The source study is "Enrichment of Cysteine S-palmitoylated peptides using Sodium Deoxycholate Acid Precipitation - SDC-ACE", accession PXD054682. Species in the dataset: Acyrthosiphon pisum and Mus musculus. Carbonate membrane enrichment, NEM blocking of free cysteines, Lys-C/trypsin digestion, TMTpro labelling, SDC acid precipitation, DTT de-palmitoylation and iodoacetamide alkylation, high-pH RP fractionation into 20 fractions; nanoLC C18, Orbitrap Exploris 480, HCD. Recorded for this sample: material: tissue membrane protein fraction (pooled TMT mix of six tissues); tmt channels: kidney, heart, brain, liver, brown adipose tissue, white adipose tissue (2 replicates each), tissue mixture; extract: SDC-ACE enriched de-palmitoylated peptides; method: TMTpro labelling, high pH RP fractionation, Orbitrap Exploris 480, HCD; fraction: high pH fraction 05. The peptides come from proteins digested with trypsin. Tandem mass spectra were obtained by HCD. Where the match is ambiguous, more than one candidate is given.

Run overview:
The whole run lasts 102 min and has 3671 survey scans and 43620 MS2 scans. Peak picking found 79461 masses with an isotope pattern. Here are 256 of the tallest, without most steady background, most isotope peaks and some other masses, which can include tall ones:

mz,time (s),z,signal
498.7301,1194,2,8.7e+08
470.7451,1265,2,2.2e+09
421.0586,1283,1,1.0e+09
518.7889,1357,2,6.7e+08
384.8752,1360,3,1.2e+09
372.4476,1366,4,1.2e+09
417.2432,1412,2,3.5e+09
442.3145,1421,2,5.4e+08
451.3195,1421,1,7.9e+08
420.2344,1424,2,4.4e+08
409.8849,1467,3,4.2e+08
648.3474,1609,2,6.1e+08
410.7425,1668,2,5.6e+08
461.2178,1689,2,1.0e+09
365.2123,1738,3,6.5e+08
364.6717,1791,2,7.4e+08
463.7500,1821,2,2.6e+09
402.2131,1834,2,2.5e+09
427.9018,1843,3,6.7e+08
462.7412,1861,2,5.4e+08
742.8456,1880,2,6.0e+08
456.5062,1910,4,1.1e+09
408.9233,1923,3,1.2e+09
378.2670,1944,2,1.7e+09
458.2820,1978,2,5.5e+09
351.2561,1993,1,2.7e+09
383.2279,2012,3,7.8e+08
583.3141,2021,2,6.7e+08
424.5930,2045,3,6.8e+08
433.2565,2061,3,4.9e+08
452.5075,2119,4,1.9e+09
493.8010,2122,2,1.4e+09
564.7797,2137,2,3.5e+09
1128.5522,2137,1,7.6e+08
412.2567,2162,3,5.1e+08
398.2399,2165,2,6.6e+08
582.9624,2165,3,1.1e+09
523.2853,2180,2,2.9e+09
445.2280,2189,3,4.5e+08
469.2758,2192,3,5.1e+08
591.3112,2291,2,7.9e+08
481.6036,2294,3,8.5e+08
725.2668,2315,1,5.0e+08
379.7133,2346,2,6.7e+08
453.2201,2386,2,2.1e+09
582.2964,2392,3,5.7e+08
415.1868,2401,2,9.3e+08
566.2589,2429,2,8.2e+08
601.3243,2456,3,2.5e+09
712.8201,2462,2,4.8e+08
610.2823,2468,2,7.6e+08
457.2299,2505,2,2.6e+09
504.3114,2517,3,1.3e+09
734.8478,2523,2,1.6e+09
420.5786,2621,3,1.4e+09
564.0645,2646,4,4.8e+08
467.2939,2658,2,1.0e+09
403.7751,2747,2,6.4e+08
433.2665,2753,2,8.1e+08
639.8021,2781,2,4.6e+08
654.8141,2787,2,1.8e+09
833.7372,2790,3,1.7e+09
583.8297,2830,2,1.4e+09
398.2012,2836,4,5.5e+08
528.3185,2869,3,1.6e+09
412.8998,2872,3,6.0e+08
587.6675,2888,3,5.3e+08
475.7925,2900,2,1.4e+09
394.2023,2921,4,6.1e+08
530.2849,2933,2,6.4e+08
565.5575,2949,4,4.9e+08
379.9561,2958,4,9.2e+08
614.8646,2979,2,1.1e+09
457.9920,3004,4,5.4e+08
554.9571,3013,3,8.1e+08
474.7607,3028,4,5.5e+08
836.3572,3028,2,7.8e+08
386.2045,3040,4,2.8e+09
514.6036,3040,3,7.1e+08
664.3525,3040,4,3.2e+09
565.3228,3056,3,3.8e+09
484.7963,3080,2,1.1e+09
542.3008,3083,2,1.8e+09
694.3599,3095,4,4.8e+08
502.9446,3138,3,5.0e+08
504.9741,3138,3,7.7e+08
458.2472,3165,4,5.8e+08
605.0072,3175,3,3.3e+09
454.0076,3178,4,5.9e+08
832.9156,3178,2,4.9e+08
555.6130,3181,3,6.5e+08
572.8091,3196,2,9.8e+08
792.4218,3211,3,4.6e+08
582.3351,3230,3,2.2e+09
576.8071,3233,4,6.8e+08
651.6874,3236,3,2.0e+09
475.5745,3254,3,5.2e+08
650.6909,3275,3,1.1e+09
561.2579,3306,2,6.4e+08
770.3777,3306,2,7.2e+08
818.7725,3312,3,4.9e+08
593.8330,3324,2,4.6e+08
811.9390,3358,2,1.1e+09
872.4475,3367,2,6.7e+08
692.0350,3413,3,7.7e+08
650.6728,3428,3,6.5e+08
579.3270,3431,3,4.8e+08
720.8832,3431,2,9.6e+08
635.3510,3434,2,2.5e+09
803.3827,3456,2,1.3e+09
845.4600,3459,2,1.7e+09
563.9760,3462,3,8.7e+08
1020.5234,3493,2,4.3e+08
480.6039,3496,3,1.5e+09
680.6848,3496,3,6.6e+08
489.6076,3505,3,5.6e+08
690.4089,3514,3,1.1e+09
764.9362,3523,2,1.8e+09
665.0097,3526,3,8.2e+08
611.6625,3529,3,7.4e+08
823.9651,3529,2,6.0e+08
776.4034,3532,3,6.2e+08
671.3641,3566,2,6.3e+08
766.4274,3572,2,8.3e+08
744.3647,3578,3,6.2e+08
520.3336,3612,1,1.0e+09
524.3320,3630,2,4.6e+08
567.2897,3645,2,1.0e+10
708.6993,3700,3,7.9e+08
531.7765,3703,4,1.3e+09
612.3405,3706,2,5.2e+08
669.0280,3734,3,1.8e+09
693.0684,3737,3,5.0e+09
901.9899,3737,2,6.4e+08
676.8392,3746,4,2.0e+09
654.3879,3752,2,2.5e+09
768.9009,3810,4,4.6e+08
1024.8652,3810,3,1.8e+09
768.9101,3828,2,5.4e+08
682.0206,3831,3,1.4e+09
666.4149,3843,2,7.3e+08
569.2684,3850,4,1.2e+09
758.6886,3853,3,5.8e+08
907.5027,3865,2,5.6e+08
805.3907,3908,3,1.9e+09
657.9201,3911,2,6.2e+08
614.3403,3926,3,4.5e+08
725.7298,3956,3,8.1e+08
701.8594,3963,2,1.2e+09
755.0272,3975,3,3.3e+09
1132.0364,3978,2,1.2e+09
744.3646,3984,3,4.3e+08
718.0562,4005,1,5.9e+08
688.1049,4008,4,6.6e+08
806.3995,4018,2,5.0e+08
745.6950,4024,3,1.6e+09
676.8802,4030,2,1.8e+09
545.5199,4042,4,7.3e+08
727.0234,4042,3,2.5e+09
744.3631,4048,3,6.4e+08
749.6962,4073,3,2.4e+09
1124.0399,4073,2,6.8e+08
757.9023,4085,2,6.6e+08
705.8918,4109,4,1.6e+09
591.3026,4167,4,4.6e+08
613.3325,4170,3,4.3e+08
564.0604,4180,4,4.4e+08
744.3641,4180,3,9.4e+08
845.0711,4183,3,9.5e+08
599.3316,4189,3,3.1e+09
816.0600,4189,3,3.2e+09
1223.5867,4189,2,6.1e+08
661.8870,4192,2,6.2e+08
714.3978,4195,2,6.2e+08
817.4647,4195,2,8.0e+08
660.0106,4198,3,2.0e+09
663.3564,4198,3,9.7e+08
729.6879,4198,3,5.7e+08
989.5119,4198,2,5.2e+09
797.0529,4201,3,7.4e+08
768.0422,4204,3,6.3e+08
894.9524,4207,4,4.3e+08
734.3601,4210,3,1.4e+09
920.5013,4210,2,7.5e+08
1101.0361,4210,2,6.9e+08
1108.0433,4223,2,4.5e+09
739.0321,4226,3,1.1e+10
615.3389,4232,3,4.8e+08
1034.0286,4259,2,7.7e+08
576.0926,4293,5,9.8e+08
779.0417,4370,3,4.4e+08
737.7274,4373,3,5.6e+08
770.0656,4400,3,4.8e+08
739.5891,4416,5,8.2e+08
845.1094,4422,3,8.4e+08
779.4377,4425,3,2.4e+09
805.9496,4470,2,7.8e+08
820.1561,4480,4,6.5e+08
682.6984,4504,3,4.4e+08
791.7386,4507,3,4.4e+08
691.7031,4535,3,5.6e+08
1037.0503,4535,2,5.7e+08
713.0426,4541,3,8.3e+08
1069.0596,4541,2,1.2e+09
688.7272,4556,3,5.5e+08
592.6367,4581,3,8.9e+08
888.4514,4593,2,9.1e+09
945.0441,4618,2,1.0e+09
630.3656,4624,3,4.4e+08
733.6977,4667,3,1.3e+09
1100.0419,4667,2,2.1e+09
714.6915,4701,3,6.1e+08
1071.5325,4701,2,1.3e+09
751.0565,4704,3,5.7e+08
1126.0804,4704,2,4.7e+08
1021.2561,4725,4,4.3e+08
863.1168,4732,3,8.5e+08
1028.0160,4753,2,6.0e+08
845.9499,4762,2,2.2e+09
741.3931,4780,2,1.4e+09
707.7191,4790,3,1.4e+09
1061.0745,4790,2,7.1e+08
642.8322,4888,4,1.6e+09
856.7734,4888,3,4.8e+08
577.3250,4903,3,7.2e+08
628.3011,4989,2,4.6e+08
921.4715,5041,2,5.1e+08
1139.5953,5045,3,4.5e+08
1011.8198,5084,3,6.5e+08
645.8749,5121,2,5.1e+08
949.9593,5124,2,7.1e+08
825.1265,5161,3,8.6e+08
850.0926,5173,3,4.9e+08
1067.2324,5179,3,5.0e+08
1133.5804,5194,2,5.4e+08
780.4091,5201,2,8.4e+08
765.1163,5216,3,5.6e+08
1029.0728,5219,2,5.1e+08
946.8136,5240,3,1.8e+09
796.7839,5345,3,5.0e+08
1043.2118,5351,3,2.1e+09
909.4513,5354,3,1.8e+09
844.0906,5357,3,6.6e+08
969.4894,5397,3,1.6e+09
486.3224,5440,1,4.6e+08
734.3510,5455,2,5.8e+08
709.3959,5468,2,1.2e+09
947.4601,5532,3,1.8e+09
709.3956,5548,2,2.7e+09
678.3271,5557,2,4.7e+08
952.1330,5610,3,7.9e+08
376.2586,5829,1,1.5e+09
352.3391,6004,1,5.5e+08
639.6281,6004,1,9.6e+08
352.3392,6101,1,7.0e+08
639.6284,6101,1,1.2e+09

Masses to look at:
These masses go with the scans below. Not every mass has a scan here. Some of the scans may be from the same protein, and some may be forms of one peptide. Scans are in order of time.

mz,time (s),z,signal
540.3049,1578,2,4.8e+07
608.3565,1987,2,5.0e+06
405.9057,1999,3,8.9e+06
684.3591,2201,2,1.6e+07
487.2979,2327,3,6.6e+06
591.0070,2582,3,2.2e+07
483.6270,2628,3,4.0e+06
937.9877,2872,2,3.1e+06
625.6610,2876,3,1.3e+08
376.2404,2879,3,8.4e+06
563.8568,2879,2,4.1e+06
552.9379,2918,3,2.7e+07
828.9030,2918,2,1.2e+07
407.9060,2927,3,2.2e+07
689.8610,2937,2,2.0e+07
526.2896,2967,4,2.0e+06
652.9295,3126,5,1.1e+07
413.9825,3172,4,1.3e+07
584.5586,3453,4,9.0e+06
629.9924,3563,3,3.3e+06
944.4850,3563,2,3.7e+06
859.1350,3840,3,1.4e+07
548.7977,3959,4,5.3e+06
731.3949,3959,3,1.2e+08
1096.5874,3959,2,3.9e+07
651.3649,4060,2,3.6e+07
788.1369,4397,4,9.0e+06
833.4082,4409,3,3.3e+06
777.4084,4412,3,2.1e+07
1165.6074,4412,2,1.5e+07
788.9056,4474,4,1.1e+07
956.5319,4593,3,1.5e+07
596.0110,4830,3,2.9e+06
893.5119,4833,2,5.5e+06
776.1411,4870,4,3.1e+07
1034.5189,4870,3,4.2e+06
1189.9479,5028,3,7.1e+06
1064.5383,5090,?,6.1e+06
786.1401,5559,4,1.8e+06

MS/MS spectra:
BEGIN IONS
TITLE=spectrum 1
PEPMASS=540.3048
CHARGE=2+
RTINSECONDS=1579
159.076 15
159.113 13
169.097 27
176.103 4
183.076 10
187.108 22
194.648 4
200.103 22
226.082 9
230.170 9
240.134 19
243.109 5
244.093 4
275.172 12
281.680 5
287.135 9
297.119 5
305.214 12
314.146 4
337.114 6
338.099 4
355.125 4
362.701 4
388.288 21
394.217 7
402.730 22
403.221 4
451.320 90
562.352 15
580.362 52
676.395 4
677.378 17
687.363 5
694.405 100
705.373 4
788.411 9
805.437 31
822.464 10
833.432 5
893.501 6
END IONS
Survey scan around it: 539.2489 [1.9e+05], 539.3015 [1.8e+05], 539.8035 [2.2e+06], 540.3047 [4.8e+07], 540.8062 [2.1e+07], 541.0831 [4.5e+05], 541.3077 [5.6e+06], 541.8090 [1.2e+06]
Peptide matches:
1. VSAQNEK(tmtpro): 0.99
Protein: Titin (Ttn, A2ASS6)
Fragment ions:
  451.320 y1
  580.362 y2
  694.405 y3
  822.464 y4
  893.501 y5
  187.108 b2
  562.352 y2-H2O
  676.395 y3-H2O
  677.378 y3-NH3
  805.437 y4-NH3
  402.730 y4-H2O++
  403.221 y4-NH3++
  169.097 b2-H2O
  240.134 b3-H2O
  159.113 a2
  159.076 int(SA)
  200.103 int(AQ)
  226.082 int(NE-H2O)
  243.109 int(QN)
  244.093 int(NE)
  287.135 int(SAQ)
  314.146 int(AQN)
  305.214 whole tag

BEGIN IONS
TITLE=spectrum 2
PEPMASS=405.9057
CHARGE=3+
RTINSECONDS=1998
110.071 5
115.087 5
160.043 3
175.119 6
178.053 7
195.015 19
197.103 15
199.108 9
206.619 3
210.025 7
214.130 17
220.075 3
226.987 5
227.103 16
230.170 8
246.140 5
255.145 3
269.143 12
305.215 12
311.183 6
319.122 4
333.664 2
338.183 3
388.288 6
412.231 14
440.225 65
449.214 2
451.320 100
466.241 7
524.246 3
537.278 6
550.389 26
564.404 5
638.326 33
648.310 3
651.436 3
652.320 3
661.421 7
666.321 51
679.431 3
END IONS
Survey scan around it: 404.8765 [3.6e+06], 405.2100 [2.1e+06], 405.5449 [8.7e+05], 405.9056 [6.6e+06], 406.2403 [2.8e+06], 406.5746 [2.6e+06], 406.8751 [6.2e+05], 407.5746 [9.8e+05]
Peptide matches:
1. GRPEPEVK(tmtpro): 0.99
Protein: Titin (Ttn, A2ASS6)
Fragment ions:
  451.320 y1
  550.389 y2
  679.431 y3
  214.130 b2
  311.183 b3
  440.225 b4
  537.278 b5
  269.143 b5++
  666.321 b6
  333.664 b6++
  661.421 y3-H2O
  197.103 b2-NH3
  648.310 b6-H2O
  412.231 a4
  638.326 a6
  199.108 int(PE-CO)
  227.103 int(PE)
  305.215 whole tag

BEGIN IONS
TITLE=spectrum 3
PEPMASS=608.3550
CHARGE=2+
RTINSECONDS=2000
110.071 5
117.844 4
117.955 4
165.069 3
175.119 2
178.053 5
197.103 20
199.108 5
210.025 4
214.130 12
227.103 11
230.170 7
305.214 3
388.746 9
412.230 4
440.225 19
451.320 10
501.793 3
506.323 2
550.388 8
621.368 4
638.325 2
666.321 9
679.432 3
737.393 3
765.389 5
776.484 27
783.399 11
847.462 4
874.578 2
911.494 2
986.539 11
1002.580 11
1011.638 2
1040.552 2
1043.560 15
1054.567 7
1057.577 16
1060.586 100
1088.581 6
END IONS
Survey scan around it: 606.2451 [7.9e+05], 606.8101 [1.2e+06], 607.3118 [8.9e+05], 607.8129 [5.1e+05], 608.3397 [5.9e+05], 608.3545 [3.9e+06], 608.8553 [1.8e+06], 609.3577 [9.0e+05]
Same neutral mass as scan 2, in a different charge state and at about the same time. Recurring here: scan 2's b2, b4, b6, y1, y2 and y3.
Peptide matches:
1. GRPEPEVK(tmtpro): 0.99
Protein: Titin (Ttn, A2ASS6)
Fragment ions:
  451.320 y1
  550.388 y2
  679.432 y3
  776.484 y4
  388.746 y4++
  1002.580 y6
  501.793 y6++
  214.130 b2
  440.225 b4
  666.321 b6
  765.389 b7
  197.103 b2-NH3
  412.230 a4
  638.325 a6
  737.393 a7
  305.214 whole tag

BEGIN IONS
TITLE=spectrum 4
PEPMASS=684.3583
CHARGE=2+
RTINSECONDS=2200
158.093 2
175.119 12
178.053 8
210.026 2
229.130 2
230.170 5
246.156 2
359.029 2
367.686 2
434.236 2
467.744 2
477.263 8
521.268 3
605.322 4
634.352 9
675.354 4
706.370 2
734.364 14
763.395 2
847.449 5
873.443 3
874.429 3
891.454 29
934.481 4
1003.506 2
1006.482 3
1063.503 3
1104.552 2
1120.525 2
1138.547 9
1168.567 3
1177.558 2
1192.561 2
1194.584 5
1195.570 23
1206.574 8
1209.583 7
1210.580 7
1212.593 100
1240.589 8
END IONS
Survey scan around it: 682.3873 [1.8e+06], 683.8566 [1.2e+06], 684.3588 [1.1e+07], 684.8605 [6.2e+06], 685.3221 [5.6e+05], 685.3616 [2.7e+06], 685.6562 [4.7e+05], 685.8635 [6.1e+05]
Peptide matches:
1. (tmtpro)-GDQELSSTAR: 0.99
Protein: Titin (Ttn, A2ASS6)
Fragment ions:
  175.119 y1
  246.156 y2
  434.236 y4
  521.268 y5
  634.352 y6
  763.395 y7
  891.454 y8
  1006.482 y9
  477.263 b2
  605.322 b3
  734.364 b4
  847.449 b5
  934.481 b6
  158.093 y1-NH3
  229.130 y2-NH3
  873.443 y8-H2O
  874.429 y8-NH3
  1003.506 b7-H2O
  1104.552 b8-H2O
  706.370 a4
  675.354 parent-H2O++

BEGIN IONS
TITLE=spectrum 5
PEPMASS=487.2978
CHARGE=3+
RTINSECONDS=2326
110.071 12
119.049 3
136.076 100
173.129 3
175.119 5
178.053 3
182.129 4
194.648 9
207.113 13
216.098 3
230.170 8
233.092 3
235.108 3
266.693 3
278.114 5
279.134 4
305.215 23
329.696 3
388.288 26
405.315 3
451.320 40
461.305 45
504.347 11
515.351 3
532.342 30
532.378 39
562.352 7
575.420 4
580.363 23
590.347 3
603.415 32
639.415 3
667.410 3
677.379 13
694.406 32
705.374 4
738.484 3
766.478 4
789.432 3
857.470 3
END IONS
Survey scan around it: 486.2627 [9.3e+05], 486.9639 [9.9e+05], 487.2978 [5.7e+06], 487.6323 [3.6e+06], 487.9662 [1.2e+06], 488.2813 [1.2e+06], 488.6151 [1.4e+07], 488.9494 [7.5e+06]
Peptide matches:
1. VK(tmtpro)AYNEK(tmtpro): 0.98
Protein: Titin (Ttn, A2ASS6)
Fragment ions:
  451.320 y1
  580.363 y2
  694.406 y3
  857.470 y4
  532.378 b2
  266.693 b2++
  603.415 b3
  766.478 b4
  562.352 y2-H2O
  677.379 y3-NH3
  515.351 b2-NH3
  575.420 a3
  738.484 a4
  207.113 int(AY-CO)
  235.108 int(AY)
  278.114 int(YN)
  504.347 int(K(tmtpro)A)
  667.410 int(K(tmtpro)AY)
  136.076 Imm-Y
  305.215 whole tag

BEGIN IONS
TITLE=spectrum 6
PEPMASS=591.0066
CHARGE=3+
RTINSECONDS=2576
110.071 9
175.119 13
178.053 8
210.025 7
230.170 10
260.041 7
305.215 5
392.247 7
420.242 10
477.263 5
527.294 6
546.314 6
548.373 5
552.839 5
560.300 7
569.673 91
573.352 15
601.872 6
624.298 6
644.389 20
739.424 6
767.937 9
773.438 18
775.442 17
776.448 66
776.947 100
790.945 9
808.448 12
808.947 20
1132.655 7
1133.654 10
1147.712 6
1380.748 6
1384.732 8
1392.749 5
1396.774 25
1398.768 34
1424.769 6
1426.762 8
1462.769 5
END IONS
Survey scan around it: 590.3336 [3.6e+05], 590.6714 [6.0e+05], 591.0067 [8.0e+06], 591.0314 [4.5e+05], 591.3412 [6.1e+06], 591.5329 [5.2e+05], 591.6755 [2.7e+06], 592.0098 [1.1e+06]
Peptide matches:
1. (tmtpro)-DGM(ox)PLK(tmtpro)QTTR: 0.90
Protein: Titin (Ttn, A2ASS6)
Fragment ions:
  175.119 y1
  1147.712 y7
  420.242 b1
  477.263 b2
  624.298 b3
  560.300 b3-CH4SO
  739.424 b8-H2O++
  392.247 a1
  569.673 parent-CH4SO+++
  305.215 whole tag

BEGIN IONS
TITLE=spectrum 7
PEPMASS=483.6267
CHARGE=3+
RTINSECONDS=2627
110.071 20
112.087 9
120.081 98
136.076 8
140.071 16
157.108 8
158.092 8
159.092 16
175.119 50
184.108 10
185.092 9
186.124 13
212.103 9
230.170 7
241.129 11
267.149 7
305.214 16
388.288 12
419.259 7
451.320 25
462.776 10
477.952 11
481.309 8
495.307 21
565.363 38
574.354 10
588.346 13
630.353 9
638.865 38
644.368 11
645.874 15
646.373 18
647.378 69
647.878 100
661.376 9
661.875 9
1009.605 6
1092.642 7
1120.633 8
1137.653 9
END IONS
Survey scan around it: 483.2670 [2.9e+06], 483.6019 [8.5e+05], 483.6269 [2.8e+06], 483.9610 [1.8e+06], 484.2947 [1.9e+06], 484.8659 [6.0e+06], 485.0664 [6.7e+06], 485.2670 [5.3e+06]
Peptide matches:
1. REITGK(tmtpro)WVR: 0.70
Protein: Titin (Ttn, A2ASS6), if the peptide is right
Fragment ions:
  175.119 y1
  495.307 b6++
  588.346 b7++
  157.108 y1-H2O
  158.092 y1-NH3
  477.952 parent-NH3+++
  112.087 Imm-R-NH3
  159.092 Imm-W
  305.214 whole tag

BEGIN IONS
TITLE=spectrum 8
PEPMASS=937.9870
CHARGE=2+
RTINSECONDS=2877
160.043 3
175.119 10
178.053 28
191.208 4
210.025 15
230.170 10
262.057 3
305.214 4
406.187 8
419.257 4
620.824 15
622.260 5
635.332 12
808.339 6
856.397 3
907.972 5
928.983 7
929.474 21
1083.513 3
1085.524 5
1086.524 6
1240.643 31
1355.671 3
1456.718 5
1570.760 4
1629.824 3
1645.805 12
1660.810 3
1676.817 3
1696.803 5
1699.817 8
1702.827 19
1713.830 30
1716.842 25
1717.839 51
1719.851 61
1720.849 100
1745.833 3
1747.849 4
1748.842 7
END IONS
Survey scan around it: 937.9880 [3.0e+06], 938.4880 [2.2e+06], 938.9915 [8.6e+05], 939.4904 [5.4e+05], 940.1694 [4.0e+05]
Peptide matches:
1. (tmtpro)-NTDK(tmtpro)WSEC(cam)AR: 0.99
Protein: Titin (Ttn, A2ASS6)
Fragment ions:
  175.119 y1
  406.187 y3
  622.260 y5
  808.339 y6
  1240.643 y7
  620.824 y7++
  1355.671 y8
  1456.718 y9
  419.257 b1
  635.332 b3
  1629.824 b8
  928.983 parent-H2O++
  929.474 parent-NH3++
  305.214 whole tag

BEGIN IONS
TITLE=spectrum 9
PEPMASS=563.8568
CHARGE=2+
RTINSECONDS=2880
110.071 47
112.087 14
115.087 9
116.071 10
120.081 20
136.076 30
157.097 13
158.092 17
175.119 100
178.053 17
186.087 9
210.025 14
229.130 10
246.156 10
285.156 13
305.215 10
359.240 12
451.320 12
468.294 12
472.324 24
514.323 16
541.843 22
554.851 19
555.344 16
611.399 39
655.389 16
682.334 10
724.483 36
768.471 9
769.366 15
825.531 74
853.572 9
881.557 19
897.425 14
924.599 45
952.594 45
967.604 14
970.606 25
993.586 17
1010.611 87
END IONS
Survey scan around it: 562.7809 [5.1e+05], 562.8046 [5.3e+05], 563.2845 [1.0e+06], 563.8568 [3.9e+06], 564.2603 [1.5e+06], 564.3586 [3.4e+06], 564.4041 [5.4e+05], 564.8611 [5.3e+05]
Peptide matches:
1. VGQTIRILAR: 0.99
Protein: Titin (Ttn, A2ASS6)
Fragment ions:
  175.119 y1
  246.156 y2
  359.240 y3
  472.324 y4
  514.323 y9++
  157.097 b2
  285.156 b3
  655.389 b6
  768.471 b7
  881.557 b8
  952.594 b9
  158.092 y1-NH3
  229.130 y2-NH3
  611.399 y5-NH3
  724.483 y6-NH3
  825.531 y7-NH3
  1010.611 y9-NH3
  924.599 a9
  554.851 parent-H2O++
  555.344 parent-NH3++
  186.087 int(GQ)
  112.087 Imm-R-NH3

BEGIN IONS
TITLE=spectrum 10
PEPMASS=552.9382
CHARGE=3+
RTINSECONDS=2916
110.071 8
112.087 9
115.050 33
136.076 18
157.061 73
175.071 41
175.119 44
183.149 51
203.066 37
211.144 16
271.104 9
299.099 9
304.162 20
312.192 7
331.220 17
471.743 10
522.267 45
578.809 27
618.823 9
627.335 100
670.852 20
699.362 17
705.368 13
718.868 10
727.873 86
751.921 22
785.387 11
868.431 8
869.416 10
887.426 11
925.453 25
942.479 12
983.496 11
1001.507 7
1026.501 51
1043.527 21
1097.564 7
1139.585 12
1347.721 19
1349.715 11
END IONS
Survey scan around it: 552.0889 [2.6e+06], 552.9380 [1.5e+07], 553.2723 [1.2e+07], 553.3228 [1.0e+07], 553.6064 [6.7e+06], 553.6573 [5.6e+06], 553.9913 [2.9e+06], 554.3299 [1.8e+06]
Peptide matches:
1. SDGGSPITGYYVERR: 0.99
Protein: Titin (Ttn, A2ASS6)
Fragment ions:
  175.119 y1
  331.220 y2
  942.479 y7
  471.743 y7++
  1043.527 y8
  522.267 y8++
  578.809 y9++
  627.335 y10++
  670.852 y11++
  699.362 y12++
  727.873 y13++
  785.387 y14++
  203.066 b2
  705.368 y5-NH3
  868.431 y6-NH3
  925.453 y7-NH3
  1026.501 y8-NH3
  1139.585 y9-NH3
  618.823 y10-NH3++
  718.868 y13-H2O++
  299.099 b4-H2O
  175.071 a2
  115.050 int(GG)
  183.149 int(PI-CO)
  211.144 int(PI)
  312.192 int(PIT)
  112.087 Imm-R-NH3
  136.076 Imm-Y

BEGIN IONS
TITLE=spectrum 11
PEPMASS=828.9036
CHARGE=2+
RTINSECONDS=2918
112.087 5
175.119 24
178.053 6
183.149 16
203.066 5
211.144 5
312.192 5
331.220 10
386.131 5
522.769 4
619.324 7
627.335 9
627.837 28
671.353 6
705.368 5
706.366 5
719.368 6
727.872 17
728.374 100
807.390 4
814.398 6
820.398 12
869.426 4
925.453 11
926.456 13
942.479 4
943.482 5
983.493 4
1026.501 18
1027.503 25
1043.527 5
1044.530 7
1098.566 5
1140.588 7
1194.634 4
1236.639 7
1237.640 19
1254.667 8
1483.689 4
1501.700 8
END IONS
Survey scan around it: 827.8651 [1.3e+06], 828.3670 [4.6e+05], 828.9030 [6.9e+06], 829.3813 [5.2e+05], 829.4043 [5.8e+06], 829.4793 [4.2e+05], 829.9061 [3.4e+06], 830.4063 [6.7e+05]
Same neutral mass as scan 10, in a different charge state and at about the same time. Recurring here: that scan's b2, y1, y2, y7, y8, y10++ and y13++.
Peptide matches:
1. SDGGSPITGYYVERR: 0.90
Protein: Titin (Ttn, A2ASS6)
Fragment ions:
  175.119 y1
  331.220 y2
  942.479 y7
  1043.527 y8
  627.335 y10++
  727.872 y13++
  203.066 b2
  705.368 y5-NH3
  925.453 y7-NH3
  1026.501 y8-NH3
  1236.639 y10-NH3
  386.131 b5-H2O
  312.192 int(PIT)
  112.087 Imm-R-NH3

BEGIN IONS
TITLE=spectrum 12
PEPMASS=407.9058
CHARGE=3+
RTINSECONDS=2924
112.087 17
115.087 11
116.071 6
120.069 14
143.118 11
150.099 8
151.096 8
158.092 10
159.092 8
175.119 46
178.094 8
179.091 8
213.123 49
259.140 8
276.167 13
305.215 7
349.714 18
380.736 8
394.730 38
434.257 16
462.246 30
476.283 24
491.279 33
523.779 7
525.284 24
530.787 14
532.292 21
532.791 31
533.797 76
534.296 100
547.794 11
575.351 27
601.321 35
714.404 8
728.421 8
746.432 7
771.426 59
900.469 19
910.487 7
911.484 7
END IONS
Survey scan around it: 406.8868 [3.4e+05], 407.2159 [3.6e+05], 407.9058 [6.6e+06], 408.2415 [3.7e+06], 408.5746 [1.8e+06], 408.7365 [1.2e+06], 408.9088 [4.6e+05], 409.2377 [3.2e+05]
Peptide matches:
1. (tmtpro)-EGIRWTR: 0.99
Protein: Titin (Ttn, A2ASS6)
Fragment ions:
  175.119 y1
  276.167 y2
  462.246 y3
  394.730 y6++
  434.257 b1
  491.279 b2
  380.736 b4++
  158.092 y1-NH3
  259.140 y2-NH3
  601.321 y4-NH3
  714.404 y5-NH3
  771.426 y6-NH3
  112.087 Imm-R-NH3
  159.092 Imm-W
  305.215 whole tag

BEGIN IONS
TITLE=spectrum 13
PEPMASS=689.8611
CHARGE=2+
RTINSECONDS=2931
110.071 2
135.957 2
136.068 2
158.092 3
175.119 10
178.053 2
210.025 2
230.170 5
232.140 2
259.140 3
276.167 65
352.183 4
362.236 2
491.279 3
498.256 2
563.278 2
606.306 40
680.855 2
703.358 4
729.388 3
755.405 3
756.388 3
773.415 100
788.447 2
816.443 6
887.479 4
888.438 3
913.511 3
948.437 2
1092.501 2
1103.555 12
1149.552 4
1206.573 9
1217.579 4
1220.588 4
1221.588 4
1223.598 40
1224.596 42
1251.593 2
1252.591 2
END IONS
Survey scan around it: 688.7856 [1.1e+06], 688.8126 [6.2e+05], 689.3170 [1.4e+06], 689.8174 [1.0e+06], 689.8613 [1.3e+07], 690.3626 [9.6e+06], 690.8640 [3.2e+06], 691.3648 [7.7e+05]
Peptide matches:
1. (tmtpro)-GEDPLATDTR: 0.99
Protein: Titin (Ttn, A2ASS6)
Fragment ions:
  175.119 y1
  276.167 y2
  563.278 y5
  773.415 y7
  888.438 y8
  362.236 b1
  491.279 b2
  606.306 b3
  703.358 b4
  816.443 b5
  887.479 b6
  1103.555 b8
  158.092 y1-NH3
  259.140 y2-NH3
  755.405 y7-H2O
  756.388 y7-NH3
  788.447 a5
  680.855 parent-H2O++
  498.256 int(PLATD)

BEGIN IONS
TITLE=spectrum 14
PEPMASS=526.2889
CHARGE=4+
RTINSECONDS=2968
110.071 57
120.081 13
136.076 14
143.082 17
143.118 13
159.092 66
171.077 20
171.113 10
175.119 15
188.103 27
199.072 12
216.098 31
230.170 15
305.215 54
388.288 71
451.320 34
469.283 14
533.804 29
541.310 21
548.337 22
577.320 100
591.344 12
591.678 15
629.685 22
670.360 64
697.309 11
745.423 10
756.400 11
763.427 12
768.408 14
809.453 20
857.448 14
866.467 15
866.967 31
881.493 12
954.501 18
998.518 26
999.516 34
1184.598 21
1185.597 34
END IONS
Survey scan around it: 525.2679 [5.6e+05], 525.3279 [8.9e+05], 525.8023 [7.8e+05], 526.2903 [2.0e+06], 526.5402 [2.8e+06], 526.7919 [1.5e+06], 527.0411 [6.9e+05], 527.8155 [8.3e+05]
Peptide matches:
1. NTDK(tmtpro)WSEC(cam)ARVK(tmtpro): 0.99
Protein: Titin (Ttn, A2ASS6)
Fragment ions:
  451.320 y1
  469.283 y5++
  533.804 y6++
  577.320 y7++
  670.360 y8++
  591.344 y9+++
  629.685 y10+++
  216.098 b2
  763.427 b4
  199.072 b2-NH3
  745.423 b4-H2O
  188.103 a2
  548.337 int(DK(tmtpro))
  159.092 Imm-W
  305.215 whole tag
  591.678 y9+++ isotope

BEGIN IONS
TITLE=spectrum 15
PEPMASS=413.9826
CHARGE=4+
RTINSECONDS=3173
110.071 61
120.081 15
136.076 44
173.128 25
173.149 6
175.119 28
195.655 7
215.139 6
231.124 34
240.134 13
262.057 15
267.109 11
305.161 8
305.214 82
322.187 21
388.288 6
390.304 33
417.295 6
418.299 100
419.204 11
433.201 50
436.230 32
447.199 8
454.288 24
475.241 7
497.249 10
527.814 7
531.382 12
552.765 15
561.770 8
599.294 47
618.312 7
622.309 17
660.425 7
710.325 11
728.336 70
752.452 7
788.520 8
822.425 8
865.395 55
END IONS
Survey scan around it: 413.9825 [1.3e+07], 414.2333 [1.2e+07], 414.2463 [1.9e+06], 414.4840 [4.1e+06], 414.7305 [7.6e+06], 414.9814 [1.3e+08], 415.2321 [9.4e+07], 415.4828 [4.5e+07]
Peptide matches:
1. LLEK(tmtpro)HEYNFR: 0.99
Protein: Titin (Ttn, A2ASS6)
Fragment ions:
  175.119 y1
  322.187 y2
  436.230 y3
  599.294 y4
  728.336 y5
  865.395 y6
  433.201 y6++
  788.520 b4
  527.814 b6++
  305.161 y2-NH3
  419.204 y3-NH3
  710.325 y5-H2O
  454.288 b5-H2O++
  267.109 int(HE)
  110.071 Imm-H
  120.081 Imm-F
  136.076 Imm-Y
  305.214 whole tag

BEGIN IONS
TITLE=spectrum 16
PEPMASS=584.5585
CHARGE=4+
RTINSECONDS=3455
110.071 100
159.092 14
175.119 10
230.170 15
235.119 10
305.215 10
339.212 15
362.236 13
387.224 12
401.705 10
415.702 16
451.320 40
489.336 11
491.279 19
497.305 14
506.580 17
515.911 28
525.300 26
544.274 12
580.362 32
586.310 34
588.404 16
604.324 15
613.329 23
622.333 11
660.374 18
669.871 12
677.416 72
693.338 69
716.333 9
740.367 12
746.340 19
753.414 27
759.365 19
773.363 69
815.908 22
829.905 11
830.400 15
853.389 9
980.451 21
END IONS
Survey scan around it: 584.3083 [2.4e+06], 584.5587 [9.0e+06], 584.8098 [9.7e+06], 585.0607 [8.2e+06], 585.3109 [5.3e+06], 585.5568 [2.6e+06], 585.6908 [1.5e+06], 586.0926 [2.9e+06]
Peptide matches:
1. (tmtpro)-ADSDHWVRC(cam)NLPEK(tmtpro): 0.99
Protein: Titin (Ttn, A2ASS6)
Fragment ions:
  451.320 y1
  580.362 y2
  677.416 y3
  339.212 y3++
  660.374 y8++
  753.414 y9++
  491.279 b2
  693.338 b4
  830.400 b5
  415.702 b5++
  773.363 b10++
  515.911 b10+++
  829.905 b11++
  110.071 Imm-H
  159.092 Imm-W
  305.215 whole tag

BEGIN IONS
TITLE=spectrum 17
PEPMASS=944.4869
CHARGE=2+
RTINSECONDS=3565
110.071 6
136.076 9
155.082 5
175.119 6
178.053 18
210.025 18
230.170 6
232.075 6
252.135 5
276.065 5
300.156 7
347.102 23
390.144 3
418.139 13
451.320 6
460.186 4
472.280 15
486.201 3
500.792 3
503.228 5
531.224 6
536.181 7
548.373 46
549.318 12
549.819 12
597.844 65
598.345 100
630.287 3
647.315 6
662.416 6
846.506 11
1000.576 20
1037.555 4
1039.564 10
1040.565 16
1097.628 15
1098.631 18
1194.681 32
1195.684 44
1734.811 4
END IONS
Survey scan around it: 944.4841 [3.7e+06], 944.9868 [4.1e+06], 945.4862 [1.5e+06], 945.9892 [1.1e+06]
Peptide matches:
1. AC(cam)DALYPPGPPSNPK(tmtpro): 0.99
Protein: Titin (Ttn, A2ASS6)
Fragment ions:
  451.320 y1
  548.373 y2
  662.416 y3
  846.506 y5
  1000.576 y7
  500.792 y7++
  1097.628 y8
  549.318 y8++
  1194.681 y9
  597.844 y9++
  232.075 b2
  347.102 b3
  418.139 b4
  531.224 b5
  390.144 a4
  503.228 a5
  155.082 int(PG)
  252.135 int(PPG)
  276.065 int(C(cam)D)
  300.156 int(DAL)
  460.186 int(C(cam)DAL)
  136.076 Imm-Y
  549.819 y8++ isotope
  1098.631 y8 isotope
  1195.684 y9 isotope

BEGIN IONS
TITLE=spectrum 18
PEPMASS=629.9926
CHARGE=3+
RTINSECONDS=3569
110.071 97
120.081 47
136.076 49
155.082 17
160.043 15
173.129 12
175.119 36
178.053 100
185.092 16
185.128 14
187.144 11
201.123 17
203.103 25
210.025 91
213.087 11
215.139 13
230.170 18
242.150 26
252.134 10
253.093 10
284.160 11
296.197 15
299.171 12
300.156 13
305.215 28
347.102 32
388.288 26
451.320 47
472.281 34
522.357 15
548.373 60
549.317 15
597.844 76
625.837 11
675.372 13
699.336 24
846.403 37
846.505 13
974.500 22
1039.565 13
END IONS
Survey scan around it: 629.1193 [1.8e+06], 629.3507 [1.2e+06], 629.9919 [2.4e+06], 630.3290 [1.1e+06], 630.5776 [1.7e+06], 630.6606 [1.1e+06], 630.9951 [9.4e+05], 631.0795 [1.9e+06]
The same neutral mass as scan 17, in a different charge state and at about the same time. Shared peaks include scan 17's b3, y1, y2, y5, y8++ and y9++.
Peptide matches:
1. AC(cam)DALYPPGPPSNPK(tmtpro): 0.99
Protein: Titin (Ttn, A2ASS6)
Fragment ions:
  451.320 y1
  548.373 y2
  846.505 y5
  472.281 y6++
  549.317 y8++
  597.844 y9++
  347.102 b3
  252.134 int(PPG)
  300.156 int(DAL)
  136.076 Imm-Y
  305.215 whole tag

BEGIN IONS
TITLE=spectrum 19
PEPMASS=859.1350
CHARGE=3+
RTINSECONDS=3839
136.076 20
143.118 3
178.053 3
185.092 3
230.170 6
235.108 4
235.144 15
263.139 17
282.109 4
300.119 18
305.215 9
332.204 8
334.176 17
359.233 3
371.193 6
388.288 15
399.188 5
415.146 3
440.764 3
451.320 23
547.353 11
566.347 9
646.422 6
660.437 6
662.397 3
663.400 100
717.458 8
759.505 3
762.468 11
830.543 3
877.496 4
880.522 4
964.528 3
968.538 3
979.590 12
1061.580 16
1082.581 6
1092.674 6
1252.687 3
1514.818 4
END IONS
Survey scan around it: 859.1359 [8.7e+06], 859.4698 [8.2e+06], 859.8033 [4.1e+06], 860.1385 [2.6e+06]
Peptide matches:
1. VYAVNK(tmtpro)IGYSDPSDVPDK(tmtpro): 0.99
Protein: Titin (Ttn, A2ASS6)
Fragment ions:
  451.320 y1
  566.347 y2
  663.400 y3
  332.204 y3++
  762.468 y4
  877.496 y5
  964.528 y6
  1061.580 y7
  263.139 b2
  334.176 b3
  979.590 b6
  1092.674 b7
  1514.818 b11
  235.144 a2
  185.092 int(PS)
  235.108 int(YA)
  282.109 int(SDP-H2O)
  300.119 int(SDP)
  399.188 int(PSDV)
  415.146 int(DPSD)
  547.353 int(NK(tmtpro))
  646.422 int(VNK(tmtpro))
  660.437 int(NK(tmtpro)I)
  717.458 int(AVNK(tmtpro))
  759.505 int(VNK(tmtpro)I)
  136.076 Imm-Y
  305.215 whole tag

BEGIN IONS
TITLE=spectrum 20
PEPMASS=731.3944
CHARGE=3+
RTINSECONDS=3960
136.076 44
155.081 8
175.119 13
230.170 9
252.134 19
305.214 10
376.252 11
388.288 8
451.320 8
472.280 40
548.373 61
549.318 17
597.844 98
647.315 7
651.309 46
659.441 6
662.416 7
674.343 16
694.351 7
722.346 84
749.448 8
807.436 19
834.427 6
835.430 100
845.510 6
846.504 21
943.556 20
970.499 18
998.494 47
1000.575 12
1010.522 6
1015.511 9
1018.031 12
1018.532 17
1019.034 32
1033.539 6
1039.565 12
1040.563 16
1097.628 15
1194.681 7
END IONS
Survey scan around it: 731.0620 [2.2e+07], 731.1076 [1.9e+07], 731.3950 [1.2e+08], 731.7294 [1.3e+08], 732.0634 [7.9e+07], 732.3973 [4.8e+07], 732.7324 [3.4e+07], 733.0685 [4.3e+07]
Relative to scan 17, this peptide measures about 304.20 Da heavier. Shared peaks include that scan's y2, y3, y5, y7, y8, y8++, y9 and y9++. Shifted by that mass: scan 17's b3 to 651.309, b4 to 722.346, b5 to 835.430.
Peptide matches:
1. (tmtpro)-AC(cam)DALYPPGPPSNPK(tmtpro): 0.99
Protein: Titin (Ttn, A2ASS6)
Fragment ions:
  451.320 y1
  548.373 y2
  662.416 y3
  749.448 y4
  846.504 y5
  943.556 y6
  472.280 y6++
  1000.575 y7
  1097.628 y8
  549.318 y8++
  1194.681 y9
  597.844 y9++
  376.252 b1
  651.309 b3
  722.346 b4
  835.430 b5
  998.494 b6
  694.351 a4
  807.436 a5
  970.499 a6
  155.081 int(PG)
  252.134 int(PPG)
  136.076 Imm-Y
  305.214 whole tag

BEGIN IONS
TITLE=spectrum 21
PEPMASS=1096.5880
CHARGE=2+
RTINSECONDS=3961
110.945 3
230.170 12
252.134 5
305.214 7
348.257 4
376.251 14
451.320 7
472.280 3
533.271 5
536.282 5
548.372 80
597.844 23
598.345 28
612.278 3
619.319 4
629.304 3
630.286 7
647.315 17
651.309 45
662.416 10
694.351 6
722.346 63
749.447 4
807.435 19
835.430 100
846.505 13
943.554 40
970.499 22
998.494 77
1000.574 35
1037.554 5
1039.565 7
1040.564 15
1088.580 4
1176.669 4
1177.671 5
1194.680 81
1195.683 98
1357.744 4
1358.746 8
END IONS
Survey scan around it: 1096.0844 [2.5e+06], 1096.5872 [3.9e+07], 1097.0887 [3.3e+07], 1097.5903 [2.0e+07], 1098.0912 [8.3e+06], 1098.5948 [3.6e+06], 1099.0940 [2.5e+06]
Same neutral mass as scan 20, in a different charge state and at about the same time. The peaks in common include scan 20's y2, y3, y4, y5, y6, y7, y9 and y9++.
Peptide matches:
1. (tmtpro)-AC(cam)DALYPPGPPSNPK(tmtpro): 0.99
Protein: Titin (Ttn, A2ASS6)
Fragment ions:
  451.320 y1
  548.372 y2
  662.416 y3
  749.447 y4
  846.505 y5
  943.554 y6
  1000.574 y7
  1194.680 y9
  597.844 y9++
  1357.744 y10
  376.251 b1
  536.282 b2
  651.309 b3
  722.346 b4
  835.430 b5
  998.494 b6
  1176.669 y9-H2O
  348.257 a1
  694.351 a4
  807.435 a5
  970.499 a6
  252.134 int(PPG)
  533.271 int(PPGPPS)
  305.214 whole tag
  598.345 y9++ isotope
  1177.671 y9-H2O isotope
  1195.683 y9 isotope

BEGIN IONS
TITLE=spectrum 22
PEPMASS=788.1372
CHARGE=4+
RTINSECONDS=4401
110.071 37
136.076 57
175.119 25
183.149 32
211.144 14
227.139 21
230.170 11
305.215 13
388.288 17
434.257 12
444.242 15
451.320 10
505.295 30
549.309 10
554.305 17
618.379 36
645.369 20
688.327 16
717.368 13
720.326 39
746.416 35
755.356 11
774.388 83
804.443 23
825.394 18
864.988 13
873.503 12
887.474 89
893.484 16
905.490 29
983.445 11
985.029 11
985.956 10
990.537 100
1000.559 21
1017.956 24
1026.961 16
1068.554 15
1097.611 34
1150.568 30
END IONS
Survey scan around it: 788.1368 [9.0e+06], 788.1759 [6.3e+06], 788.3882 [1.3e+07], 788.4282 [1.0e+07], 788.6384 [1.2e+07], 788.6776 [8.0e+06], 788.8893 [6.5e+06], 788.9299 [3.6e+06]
Peptide matches:
1. (tmtpro)-DSM(ox)TISW(diox)HEPLSDGGSPILGYHIER: 0.35
Protein: Titin (Ttn, A2ASS6), if the peptide is right
Fragment ions:
  175.119 y1
  554.305 y4
  717.368 y5
  774.388 y6
  887.474 y7
  444.242 y7++
  1000.559 y8
  1097.611 y9
  549.309 y9++
  755.356 b4
  720.326 b9++
  825.394 b11++
  983.445 b15++
  1026.961 b16++
  804.443 b5-CH4SO
  1017.956 b16-H2O++
  183.149 int(PL-CO)
  211.144 int(PL)
  110.071 Imm-H
  136.076 Imm-Y
  305.215 whole tag

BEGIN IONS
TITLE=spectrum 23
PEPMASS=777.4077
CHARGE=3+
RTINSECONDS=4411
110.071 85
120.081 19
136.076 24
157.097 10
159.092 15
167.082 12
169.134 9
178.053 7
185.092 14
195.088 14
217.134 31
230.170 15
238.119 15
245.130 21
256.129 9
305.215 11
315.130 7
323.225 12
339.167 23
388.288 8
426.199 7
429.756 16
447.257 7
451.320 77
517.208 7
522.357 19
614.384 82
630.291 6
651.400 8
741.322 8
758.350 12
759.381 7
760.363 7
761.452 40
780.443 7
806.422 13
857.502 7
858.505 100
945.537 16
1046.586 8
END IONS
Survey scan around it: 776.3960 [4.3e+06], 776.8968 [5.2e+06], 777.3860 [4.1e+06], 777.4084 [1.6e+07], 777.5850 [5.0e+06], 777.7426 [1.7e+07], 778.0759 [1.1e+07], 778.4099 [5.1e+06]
Peptide matches:
1. IMAENAAGISAPSATSPFYK(tmtpro): 0.90
Protein: Titin (Ttn, A2ASS6)
Fragment ions:
  451.320 y1
  614.384 y2
  761.452 y3
  858.505 y4
  429.756 y4++
  945.537 y5
  1046.586 y6
  245.130 b2
  630.291 b6
  758.350 b8
  741.322 b8-NH3
  157.097 int(PS-CO)
  167.082 int(PS-H2O)
  185.092 int(PS)
  238.119 int(SAP-H2O)
  256.129 int(SAP)
  315.130 int(AEN)
  120.081 Imm-F
  136.076 Imm-Y
  305.215 whole tag

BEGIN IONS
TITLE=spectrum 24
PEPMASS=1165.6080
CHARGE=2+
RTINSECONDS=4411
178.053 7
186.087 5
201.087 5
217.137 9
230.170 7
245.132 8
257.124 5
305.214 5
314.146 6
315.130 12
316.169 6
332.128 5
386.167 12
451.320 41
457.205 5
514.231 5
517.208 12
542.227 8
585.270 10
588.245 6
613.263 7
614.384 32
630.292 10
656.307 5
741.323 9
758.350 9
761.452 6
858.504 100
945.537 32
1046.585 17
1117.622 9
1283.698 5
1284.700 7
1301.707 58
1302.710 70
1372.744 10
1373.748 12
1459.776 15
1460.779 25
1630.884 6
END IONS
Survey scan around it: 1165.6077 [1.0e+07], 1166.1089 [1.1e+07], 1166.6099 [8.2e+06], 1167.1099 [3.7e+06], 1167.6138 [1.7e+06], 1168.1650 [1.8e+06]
Same neutral mass as scan 23, at another charge and at about the same time. The peaks in common include that scan's b6, b8, y1, y2, y3, y4, y5 and y6.
Peptide matches:
1. IMAENAAGISAPSATSPFYK(tmtpro): 0.99
Protein: Titin (Ttn, A2ASS6)
Fragment ions:
  451.320 y1
  614.384 y2
  761.452 y3
  858.504 y4
  945.537 y5
  1046.585 y6
  1117.622 y7
  1301.707 y9
  1372.744 y10
  1459.776 y11
  245.132 b2
  316.169 b3
  630.292 b6
  758.350 b8
  1283.698 y9-H2O
  542.227 b5-NH3
  613.263 b6-NH3
  741.323 b8-NH3
  217.137 a2
  186.087 int(NA)
  201.087 int(AE)
  257.124 int(NAA)
  314.146 int(NAAG)
  315.130 int(AEN)
  332.128 int(MAE)
  386.167 int(AENA)
  305.214 whole tag
  1284.700 y9-H2O isotope
  1302.710 y9 isotope
  1373.748 y10 isotope
  1460.779 y11 isotope

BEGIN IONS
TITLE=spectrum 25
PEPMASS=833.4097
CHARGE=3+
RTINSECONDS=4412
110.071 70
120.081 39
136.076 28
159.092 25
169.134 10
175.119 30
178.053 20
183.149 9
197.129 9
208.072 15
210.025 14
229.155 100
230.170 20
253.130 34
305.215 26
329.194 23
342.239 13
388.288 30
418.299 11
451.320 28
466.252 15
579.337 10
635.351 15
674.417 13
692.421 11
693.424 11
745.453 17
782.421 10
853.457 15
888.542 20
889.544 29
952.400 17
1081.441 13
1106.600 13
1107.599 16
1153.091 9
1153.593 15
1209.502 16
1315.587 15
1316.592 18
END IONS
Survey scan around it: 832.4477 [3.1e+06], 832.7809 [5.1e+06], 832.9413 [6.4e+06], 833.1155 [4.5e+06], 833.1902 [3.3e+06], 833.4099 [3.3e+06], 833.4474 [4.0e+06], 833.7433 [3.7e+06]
Peptide matches:
1. NSWK(tmtpro)IDQLQEGC(cam)SYYFR: 0.80
Protein: Titin (Ttn, A2ASS6), if the peptide is right
Fragment ions:
  175.119 y1
  952.400 y7
  1081.441 y8
  1209.502 y9
  120.081 Imm-F
  136.076 Imm-Y
  159.092 Imm-W
  305.215 whole tag

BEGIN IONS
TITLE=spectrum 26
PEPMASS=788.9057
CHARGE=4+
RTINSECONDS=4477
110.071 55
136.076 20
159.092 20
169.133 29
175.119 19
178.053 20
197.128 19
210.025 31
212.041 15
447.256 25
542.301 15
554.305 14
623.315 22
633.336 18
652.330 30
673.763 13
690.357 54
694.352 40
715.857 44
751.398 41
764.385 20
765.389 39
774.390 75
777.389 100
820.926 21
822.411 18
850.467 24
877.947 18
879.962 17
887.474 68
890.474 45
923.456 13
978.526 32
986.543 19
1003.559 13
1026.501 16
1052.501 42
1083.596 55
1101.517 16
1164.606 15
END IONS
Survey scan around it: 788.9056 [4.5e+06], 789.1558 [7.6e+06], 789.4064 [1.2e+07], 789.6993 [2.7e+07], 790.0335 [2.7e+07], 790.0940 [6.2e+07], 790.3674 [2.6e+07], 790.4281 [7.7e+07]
Peptide matches:
1. (tmtpro)-ESMVVQWHEPINNGGSPVIGYHLER: 0.99
Protein: Titin (Ttn, A2ASS6)
Fragment ions:
  175.119 y1
  554.305 y4
  774.390 y6
  887.474 y7
  986.543 y8
  1083.596 y9
  542.301 y9++
  652.330 b3
  751.398 b4
  850.467 b5
  978.526 b6
  1164.606 b7
  715.857 b9++
  764.385 b10++
  820.926 b11++
  877.947 b12++
  1026.501 b16-H2O++
  169.133 int(PV-CO)
  197.128 int(PV)
  110.071 Imm-H
  136.076 Imm-Y
  159.092 Imm-W

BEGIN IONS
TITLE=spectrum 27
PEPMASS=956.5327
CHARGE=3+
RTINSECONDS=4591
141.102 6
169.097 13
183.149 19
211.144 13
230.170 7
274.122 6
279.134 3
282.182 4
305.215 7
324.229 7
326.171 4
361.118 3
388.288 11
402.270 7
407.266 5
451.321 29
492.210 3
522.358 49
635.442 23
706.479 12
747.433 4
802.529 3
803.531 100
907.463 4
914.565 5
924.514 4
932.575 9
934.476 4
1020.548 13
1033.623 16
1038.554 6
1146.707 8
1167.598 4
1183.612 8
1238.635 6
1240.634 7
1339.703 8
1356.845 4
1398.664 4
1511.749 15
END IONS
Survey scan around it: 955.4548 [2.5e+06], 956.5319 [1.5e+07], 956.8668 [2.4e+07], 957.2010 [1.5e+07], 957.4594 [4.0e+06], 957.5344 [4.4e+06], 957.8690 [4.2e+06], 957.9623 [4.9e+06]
Peptide matches:
1. IC(cam)AENK(tmtpro)YGVGDPILTEPAIAK(tmtpro): 0.99
Protein: Titin (Ttn, A2ASS6)
Fragment ions:
  451.321 y1
  522.358 y2
  635.442 y3
  706.479 y4
  803.531 y5
  402.270 y5++
  932.575 y6
  1033.623 y7
  1146.707 y8
  1356.845 y10
  274.122 b2
  1020.548 b6
  1183.612 b7
  1240.634 b8
  1339.703 b9
  1511.749 b11
  914.565 y6-H2O
  141.102 int(PA-CO)
  169.097 int(PA)
  183.149 int(PI-CO)
  211.144 int(PI)
  282.182 int(PAI)
  324.229 int(PIL)
  326.171 int(DPI)
  361.118 int(C(cam)AE)
  747.433 int(AENK(tmtpro))
  305.215 whole tag

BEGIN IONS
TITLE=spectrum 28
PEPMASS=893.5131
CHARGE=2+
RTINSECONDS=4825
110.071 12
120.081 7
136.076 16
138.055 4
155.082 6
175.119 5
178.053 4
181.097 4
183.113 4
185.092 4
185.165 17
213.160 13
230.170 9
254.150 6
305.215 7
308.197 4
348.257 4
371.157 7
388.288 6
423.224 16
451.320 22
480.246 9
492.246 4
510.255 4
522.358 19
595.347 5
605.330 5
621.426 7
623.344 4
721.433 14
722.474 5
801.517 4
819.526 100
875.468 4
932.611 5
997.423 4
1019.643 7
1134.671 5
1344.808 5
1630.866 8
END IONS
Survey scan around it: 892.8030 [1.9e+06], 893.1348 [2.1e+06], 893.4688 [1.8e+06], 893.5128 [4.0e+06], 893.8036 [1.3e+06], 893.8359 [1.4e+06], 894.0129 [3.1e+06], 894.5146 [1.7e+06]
Peptide matches:
1. MGVGPPLDSIPTVAK(tmtpro): 0.99
Protein: Titin (Ttn, A2ASS6)
Fragment ions:
  451.320 y1
  522.358 y2
  621.426 y3
  722.474 y4
  819.526 y5
  932.611 y6
  1019.643 y7
  1134.671 y8
  1344.808 y10
  721.433 y11++
  801.517 y5-H2O
  155.082 int(GP)
  254.150 int(VGP)
  308.197 int(PPL)
  423.224 int(PPLD)
  510.255 int(PPLDS)
  623.344 int(PPLDSI)
  305.215 whole tag

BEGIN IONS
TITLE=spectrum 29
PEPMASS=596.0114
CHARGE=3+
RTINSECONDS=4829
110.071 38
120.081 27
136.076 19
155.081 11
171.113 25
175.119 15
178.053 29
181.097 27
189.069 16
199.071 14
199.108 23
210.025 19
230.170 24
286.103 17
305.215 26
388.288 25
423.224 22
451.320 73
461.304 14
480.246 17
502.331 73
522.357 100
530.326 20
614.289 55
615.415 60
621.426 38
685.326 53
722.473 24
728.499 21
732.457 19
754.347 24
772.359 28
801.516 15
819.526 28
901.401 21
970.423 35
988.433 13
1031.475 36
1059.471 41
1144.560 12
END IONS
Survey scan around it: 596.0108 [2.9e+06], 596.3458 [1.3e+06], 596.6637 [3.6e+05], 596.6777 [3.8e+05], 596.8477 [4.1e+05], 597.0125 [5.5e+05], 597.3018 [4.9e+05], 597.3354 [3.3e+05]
Same neutral mass as scan 28, in a different charge state and at about the same time. Shared peaks include scan 28's y1, y2, y3, y4 and y5.
Peptide matches:
1. MGVGPPLDSIPTVAK(tmtpro): 0.90
Protein: Titin (Ttn, A2ASS6)
Fragment ions:
  451.320 y1
  522.357 y2
  621.426 y3
  722.473 y4
  819.526 y5
  189.069 b2
  801.516 y5-H2O
  423.224 int(PPLD)
  305.215 whole tag

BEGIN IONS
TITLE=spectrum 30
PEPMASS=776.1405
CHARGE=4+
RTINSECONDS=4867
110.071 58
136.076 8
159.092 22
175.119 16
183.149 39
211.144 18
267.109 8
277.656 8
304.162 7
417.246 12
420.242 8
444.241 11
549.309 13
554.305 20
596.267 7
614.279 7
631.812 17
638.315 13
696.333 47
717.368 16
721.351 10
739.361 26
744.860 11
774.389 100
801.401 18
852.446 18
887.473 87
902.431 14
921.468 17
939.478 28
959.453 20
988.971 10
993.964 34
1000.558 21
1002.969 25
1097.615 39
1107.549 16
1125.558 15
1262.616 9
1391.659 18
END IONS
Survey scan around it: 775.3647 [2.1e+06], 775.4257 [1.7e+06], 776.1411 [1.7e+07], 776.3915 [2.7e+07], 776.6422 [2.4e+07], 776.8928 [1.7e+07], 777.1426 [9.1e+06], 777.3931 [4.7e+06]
Peptide matches:
1. (tmtpro)-DSMTISWHEPLSDGGSPILGYHIER: 0.99
Protein: Titin (Ttn, A2ASS6)
Fragment ions:
  175.119 y1
  304.162 y2
  417.246 y3
  554.305 y4
  277.656 y4++
  717.368 y5
  774.389 y6
  887.473 y7
  444.241 y7++
  1000.558 y8
  1097.615 y9
  549.309 y9++
  420.242 b1
  638.315 b3
  739.361 b4
  852.446 b5
  939.478 b6
  1125.558 b7
  1262.616 b8
  631.812 b8++
  1391.659 b9
  696.333 b9++
  744.860 b10++
  801.401 b11++
  902.431 b13++
  959.453 b15++
  1002.969 b16++
  721.351 b4-H2O
  921.468 b6-H2O
  1107.549 b7-H2O
  993.964 b16-H2O++
  183.149 int(PL-CO)
  211.144 int(PL)
  267.109 int(HE)
  110.071 Imm-H
  136.076 Imm-Y
  159.092 Imm-W

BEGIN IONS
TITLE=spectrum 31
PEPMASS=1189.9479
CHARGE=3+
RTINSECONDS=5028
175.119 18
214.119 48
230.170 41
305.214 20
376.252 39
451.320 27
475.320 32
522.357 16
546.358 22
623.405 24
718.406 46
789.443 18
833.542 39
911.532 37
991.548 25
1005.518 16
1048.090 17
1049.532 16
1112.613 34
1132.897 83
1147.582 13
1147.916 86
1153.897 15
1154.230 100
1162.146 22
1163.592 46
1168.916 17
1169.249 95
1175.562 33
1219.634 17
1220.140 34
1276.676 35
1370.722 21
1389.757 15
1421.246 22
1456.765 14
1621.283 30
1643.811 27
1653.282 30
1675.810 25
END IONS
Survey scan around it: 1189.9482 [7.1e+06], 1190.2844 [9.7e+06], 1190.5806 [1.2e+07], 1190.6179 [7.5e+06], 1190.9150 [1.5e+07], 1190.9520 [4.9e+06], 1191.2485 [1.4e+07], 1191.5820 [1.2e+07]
Peptide matches:
1. VNVENTATSTILNINEC(cam)VRSDSGPYPLTAK(tmtpro): 0.60
Protein: Titin (Ttn, A2ASS6), if the peptide is right
Fragment ions:
  451.320 y1
  522.357 y2
  623.405 y3
  833.542 y5
  1049.532 y16++
  1219.634 y19++
  214.119 b2
  305.214 whole tag
  1220.140 y19++ isotope

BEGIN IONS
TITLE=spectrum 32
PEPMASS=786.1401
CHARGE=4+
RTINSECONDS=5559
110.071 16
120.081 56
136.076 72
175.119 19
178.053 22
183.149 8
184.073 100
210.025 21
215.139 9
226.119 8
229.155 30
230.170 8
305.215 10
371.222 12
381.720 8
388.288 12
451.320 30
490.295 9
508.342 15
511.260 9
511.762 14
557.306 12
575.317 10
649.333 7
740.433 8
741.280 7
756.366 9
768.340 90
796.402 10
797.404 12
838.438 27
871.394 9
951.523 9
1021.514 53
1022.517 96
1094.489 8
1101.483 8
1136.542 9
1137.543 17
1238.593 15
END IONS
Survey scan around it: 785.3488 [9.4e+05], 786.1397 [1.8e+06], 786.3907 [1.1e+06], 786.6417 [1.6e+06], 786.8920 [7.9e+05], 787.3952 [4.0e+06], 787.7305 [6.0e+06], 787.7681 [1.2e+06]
Peptide matches:
1. (tmtpro)-ANFSNILENEFTVSGLTEDAAYEFR: 0.90
Protein: Titin (Ttn, A2ASS6)
Fragment ions:
  175.119 y1
  226.119 y3++
  756.366 y6
  871.394 y7
  1101.483 y9
  490.295 b2
  838.438 b5
  951.523 b6
  120.081 Imm-F
  136.076 Imm-Y
  305.215 whole tag

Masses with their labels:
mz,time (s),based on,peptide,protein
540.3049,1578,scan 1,VSAQNEK(tmtpro),Ttn
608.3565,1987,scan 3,GRPEPEVK(tmtpro),Ttn
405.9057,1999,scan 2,GRPEPEVK(tmtpro),Ttn
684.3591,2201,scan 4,(tmtpro)-GDQELSSTAR,Ttn
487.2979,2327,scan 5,VK(tmtpro)AYNEK(tmtpro),Ttn
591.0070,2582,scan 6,(tmtpro)-DGM(ox)PLK(tmtpro)QTTR,Ttn
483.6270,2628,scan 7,REITGK(tmtpro)WVR (uncertain),"Ttn, if the peptide is right"
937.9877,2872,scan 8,(tmtpro)-NTDK(tmtpro)WSEC(cam)AR,Ttn
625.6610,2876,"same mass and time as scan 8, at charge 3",(tmtpro)-NTDK(tmtpro)WSEC(cam)AR,Ttn
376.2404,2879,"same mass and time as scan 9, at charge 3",VGQTIRILAR,Ttn
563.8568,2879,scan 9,VGQTIRILAR,Ttn
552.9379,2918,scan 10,SDGGSPITGYYVERR,Ttn
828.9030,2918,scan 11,SDGGSPITGYYVERR,Ttn
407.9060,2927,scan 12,(tmtpro)-EGIRWTR,Ttn
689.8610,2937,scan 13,(tmtpro)-GEDPLATDTR,Ttn
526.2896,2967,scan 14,NTDK(tmtpro)WSEC(cam)ARVK(tmtpro),Ttn
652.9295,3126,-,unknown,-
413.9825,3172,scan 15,LLEK(tmtpro)HEYNFR,Ttn
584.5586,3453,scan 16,(tmtpro)-ADSDHWVRC(cam)NLPEK(tmtpro),Ttn
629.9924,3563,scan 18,AC(cam)DALYPPGPPSNPK(tmtpro),Ttn
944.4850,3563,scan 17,AC(cam)DALYPPGPPSNPK(tmtpro),Ttn
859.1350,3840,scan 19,VYAVNK(tmtpro)IGYSDPSDVPDK(tmtpro),Ttn
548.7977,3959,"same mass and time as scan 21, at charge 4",(tmtpro)-AC(cam)DALYPPGPPSNPK(tmtpro),Ttn
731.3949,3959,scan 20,(tmtpro)-AC(cam)DALYPPGPPSNPK(tmtpro),Ttn
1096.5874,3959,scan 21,(tmtpro)-AC(cam)DALYPPGPPSNPK(tmtpro),Ttn
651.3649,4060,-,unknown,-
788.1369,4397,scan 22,(tmtpro)-DSM(ox)TISW(diox)HEPLSDGGSPILGYHIER (only a guess),"Ttn, if the peptide is right"
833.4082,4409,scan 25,NSWK(tmtpro)IDQLQEGC(cam)SYYFR (uncertain),"Ttn, if the peptide is right"
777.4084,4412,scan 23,IMAENAAGISAPSATSPFYK(tmtpro),Ttn
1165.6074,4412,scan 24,IMAENAAGISAPSATSPFYK(tmtpro),Ttn
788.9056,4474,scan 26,(tmtpro)-ESMVVQWHEPINNGGSPVIGYHLER,Ttn
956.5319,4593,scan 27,IC(cam)AENK(tmtpro)YGVGDPILTEPAIAK(tmtpro),Ttn
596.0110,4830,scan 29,MGVGPPLDSIPTVAK(tmtpro),Ttn
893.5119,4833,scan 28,MGVGPPLDSIPTVAK(tmtpro),Ttn
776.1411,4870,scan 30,(tmtpro)-DSMTISWHEPLSDGGSPILGYHIER,Ttn
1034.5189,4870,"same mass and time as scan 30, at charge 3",(tmtpro)-DSMTISWHEPLSDGGSPILGYHIER,Ttn
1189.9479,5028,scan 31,VNVENTATSTILNINEC(cam)VRSDSGPYPLTAK(tmtpro) (uncertain),"Ttn, if the peptide is right"
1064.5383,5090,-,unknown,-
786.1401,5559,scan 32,(tmtpro)-ANFSNILENEFTVSGLTEDAAYEFR,Ttn

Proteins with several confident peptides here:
- Scans 1, 2, 3, 4, 5, 6, 8, 9, 10, 11, 12, 13, 14, 15, 16, 17, 18, 19, 20, 21, 23, 24, 26, 27, 28, 29, 30 and 32: 21 peptides of Titin (Ttn, A2ASS6). These scans cover residues 19473-19487, 19518-19532, 19711-19720, 21251-21271, 21419-21432, 21453-21470, 21808-21817, 23062-23086, 23195-23219, 23518-23537, 23910-23916, 24369-24378, 24568-24574, 24692-24701, 24962-24973, 25055-25064, 25226-25250, 26074-26080, 26785-26799 and 26922-26929 of its 35213 residues. Scans 7, 22, 25 and 31 may belong here too.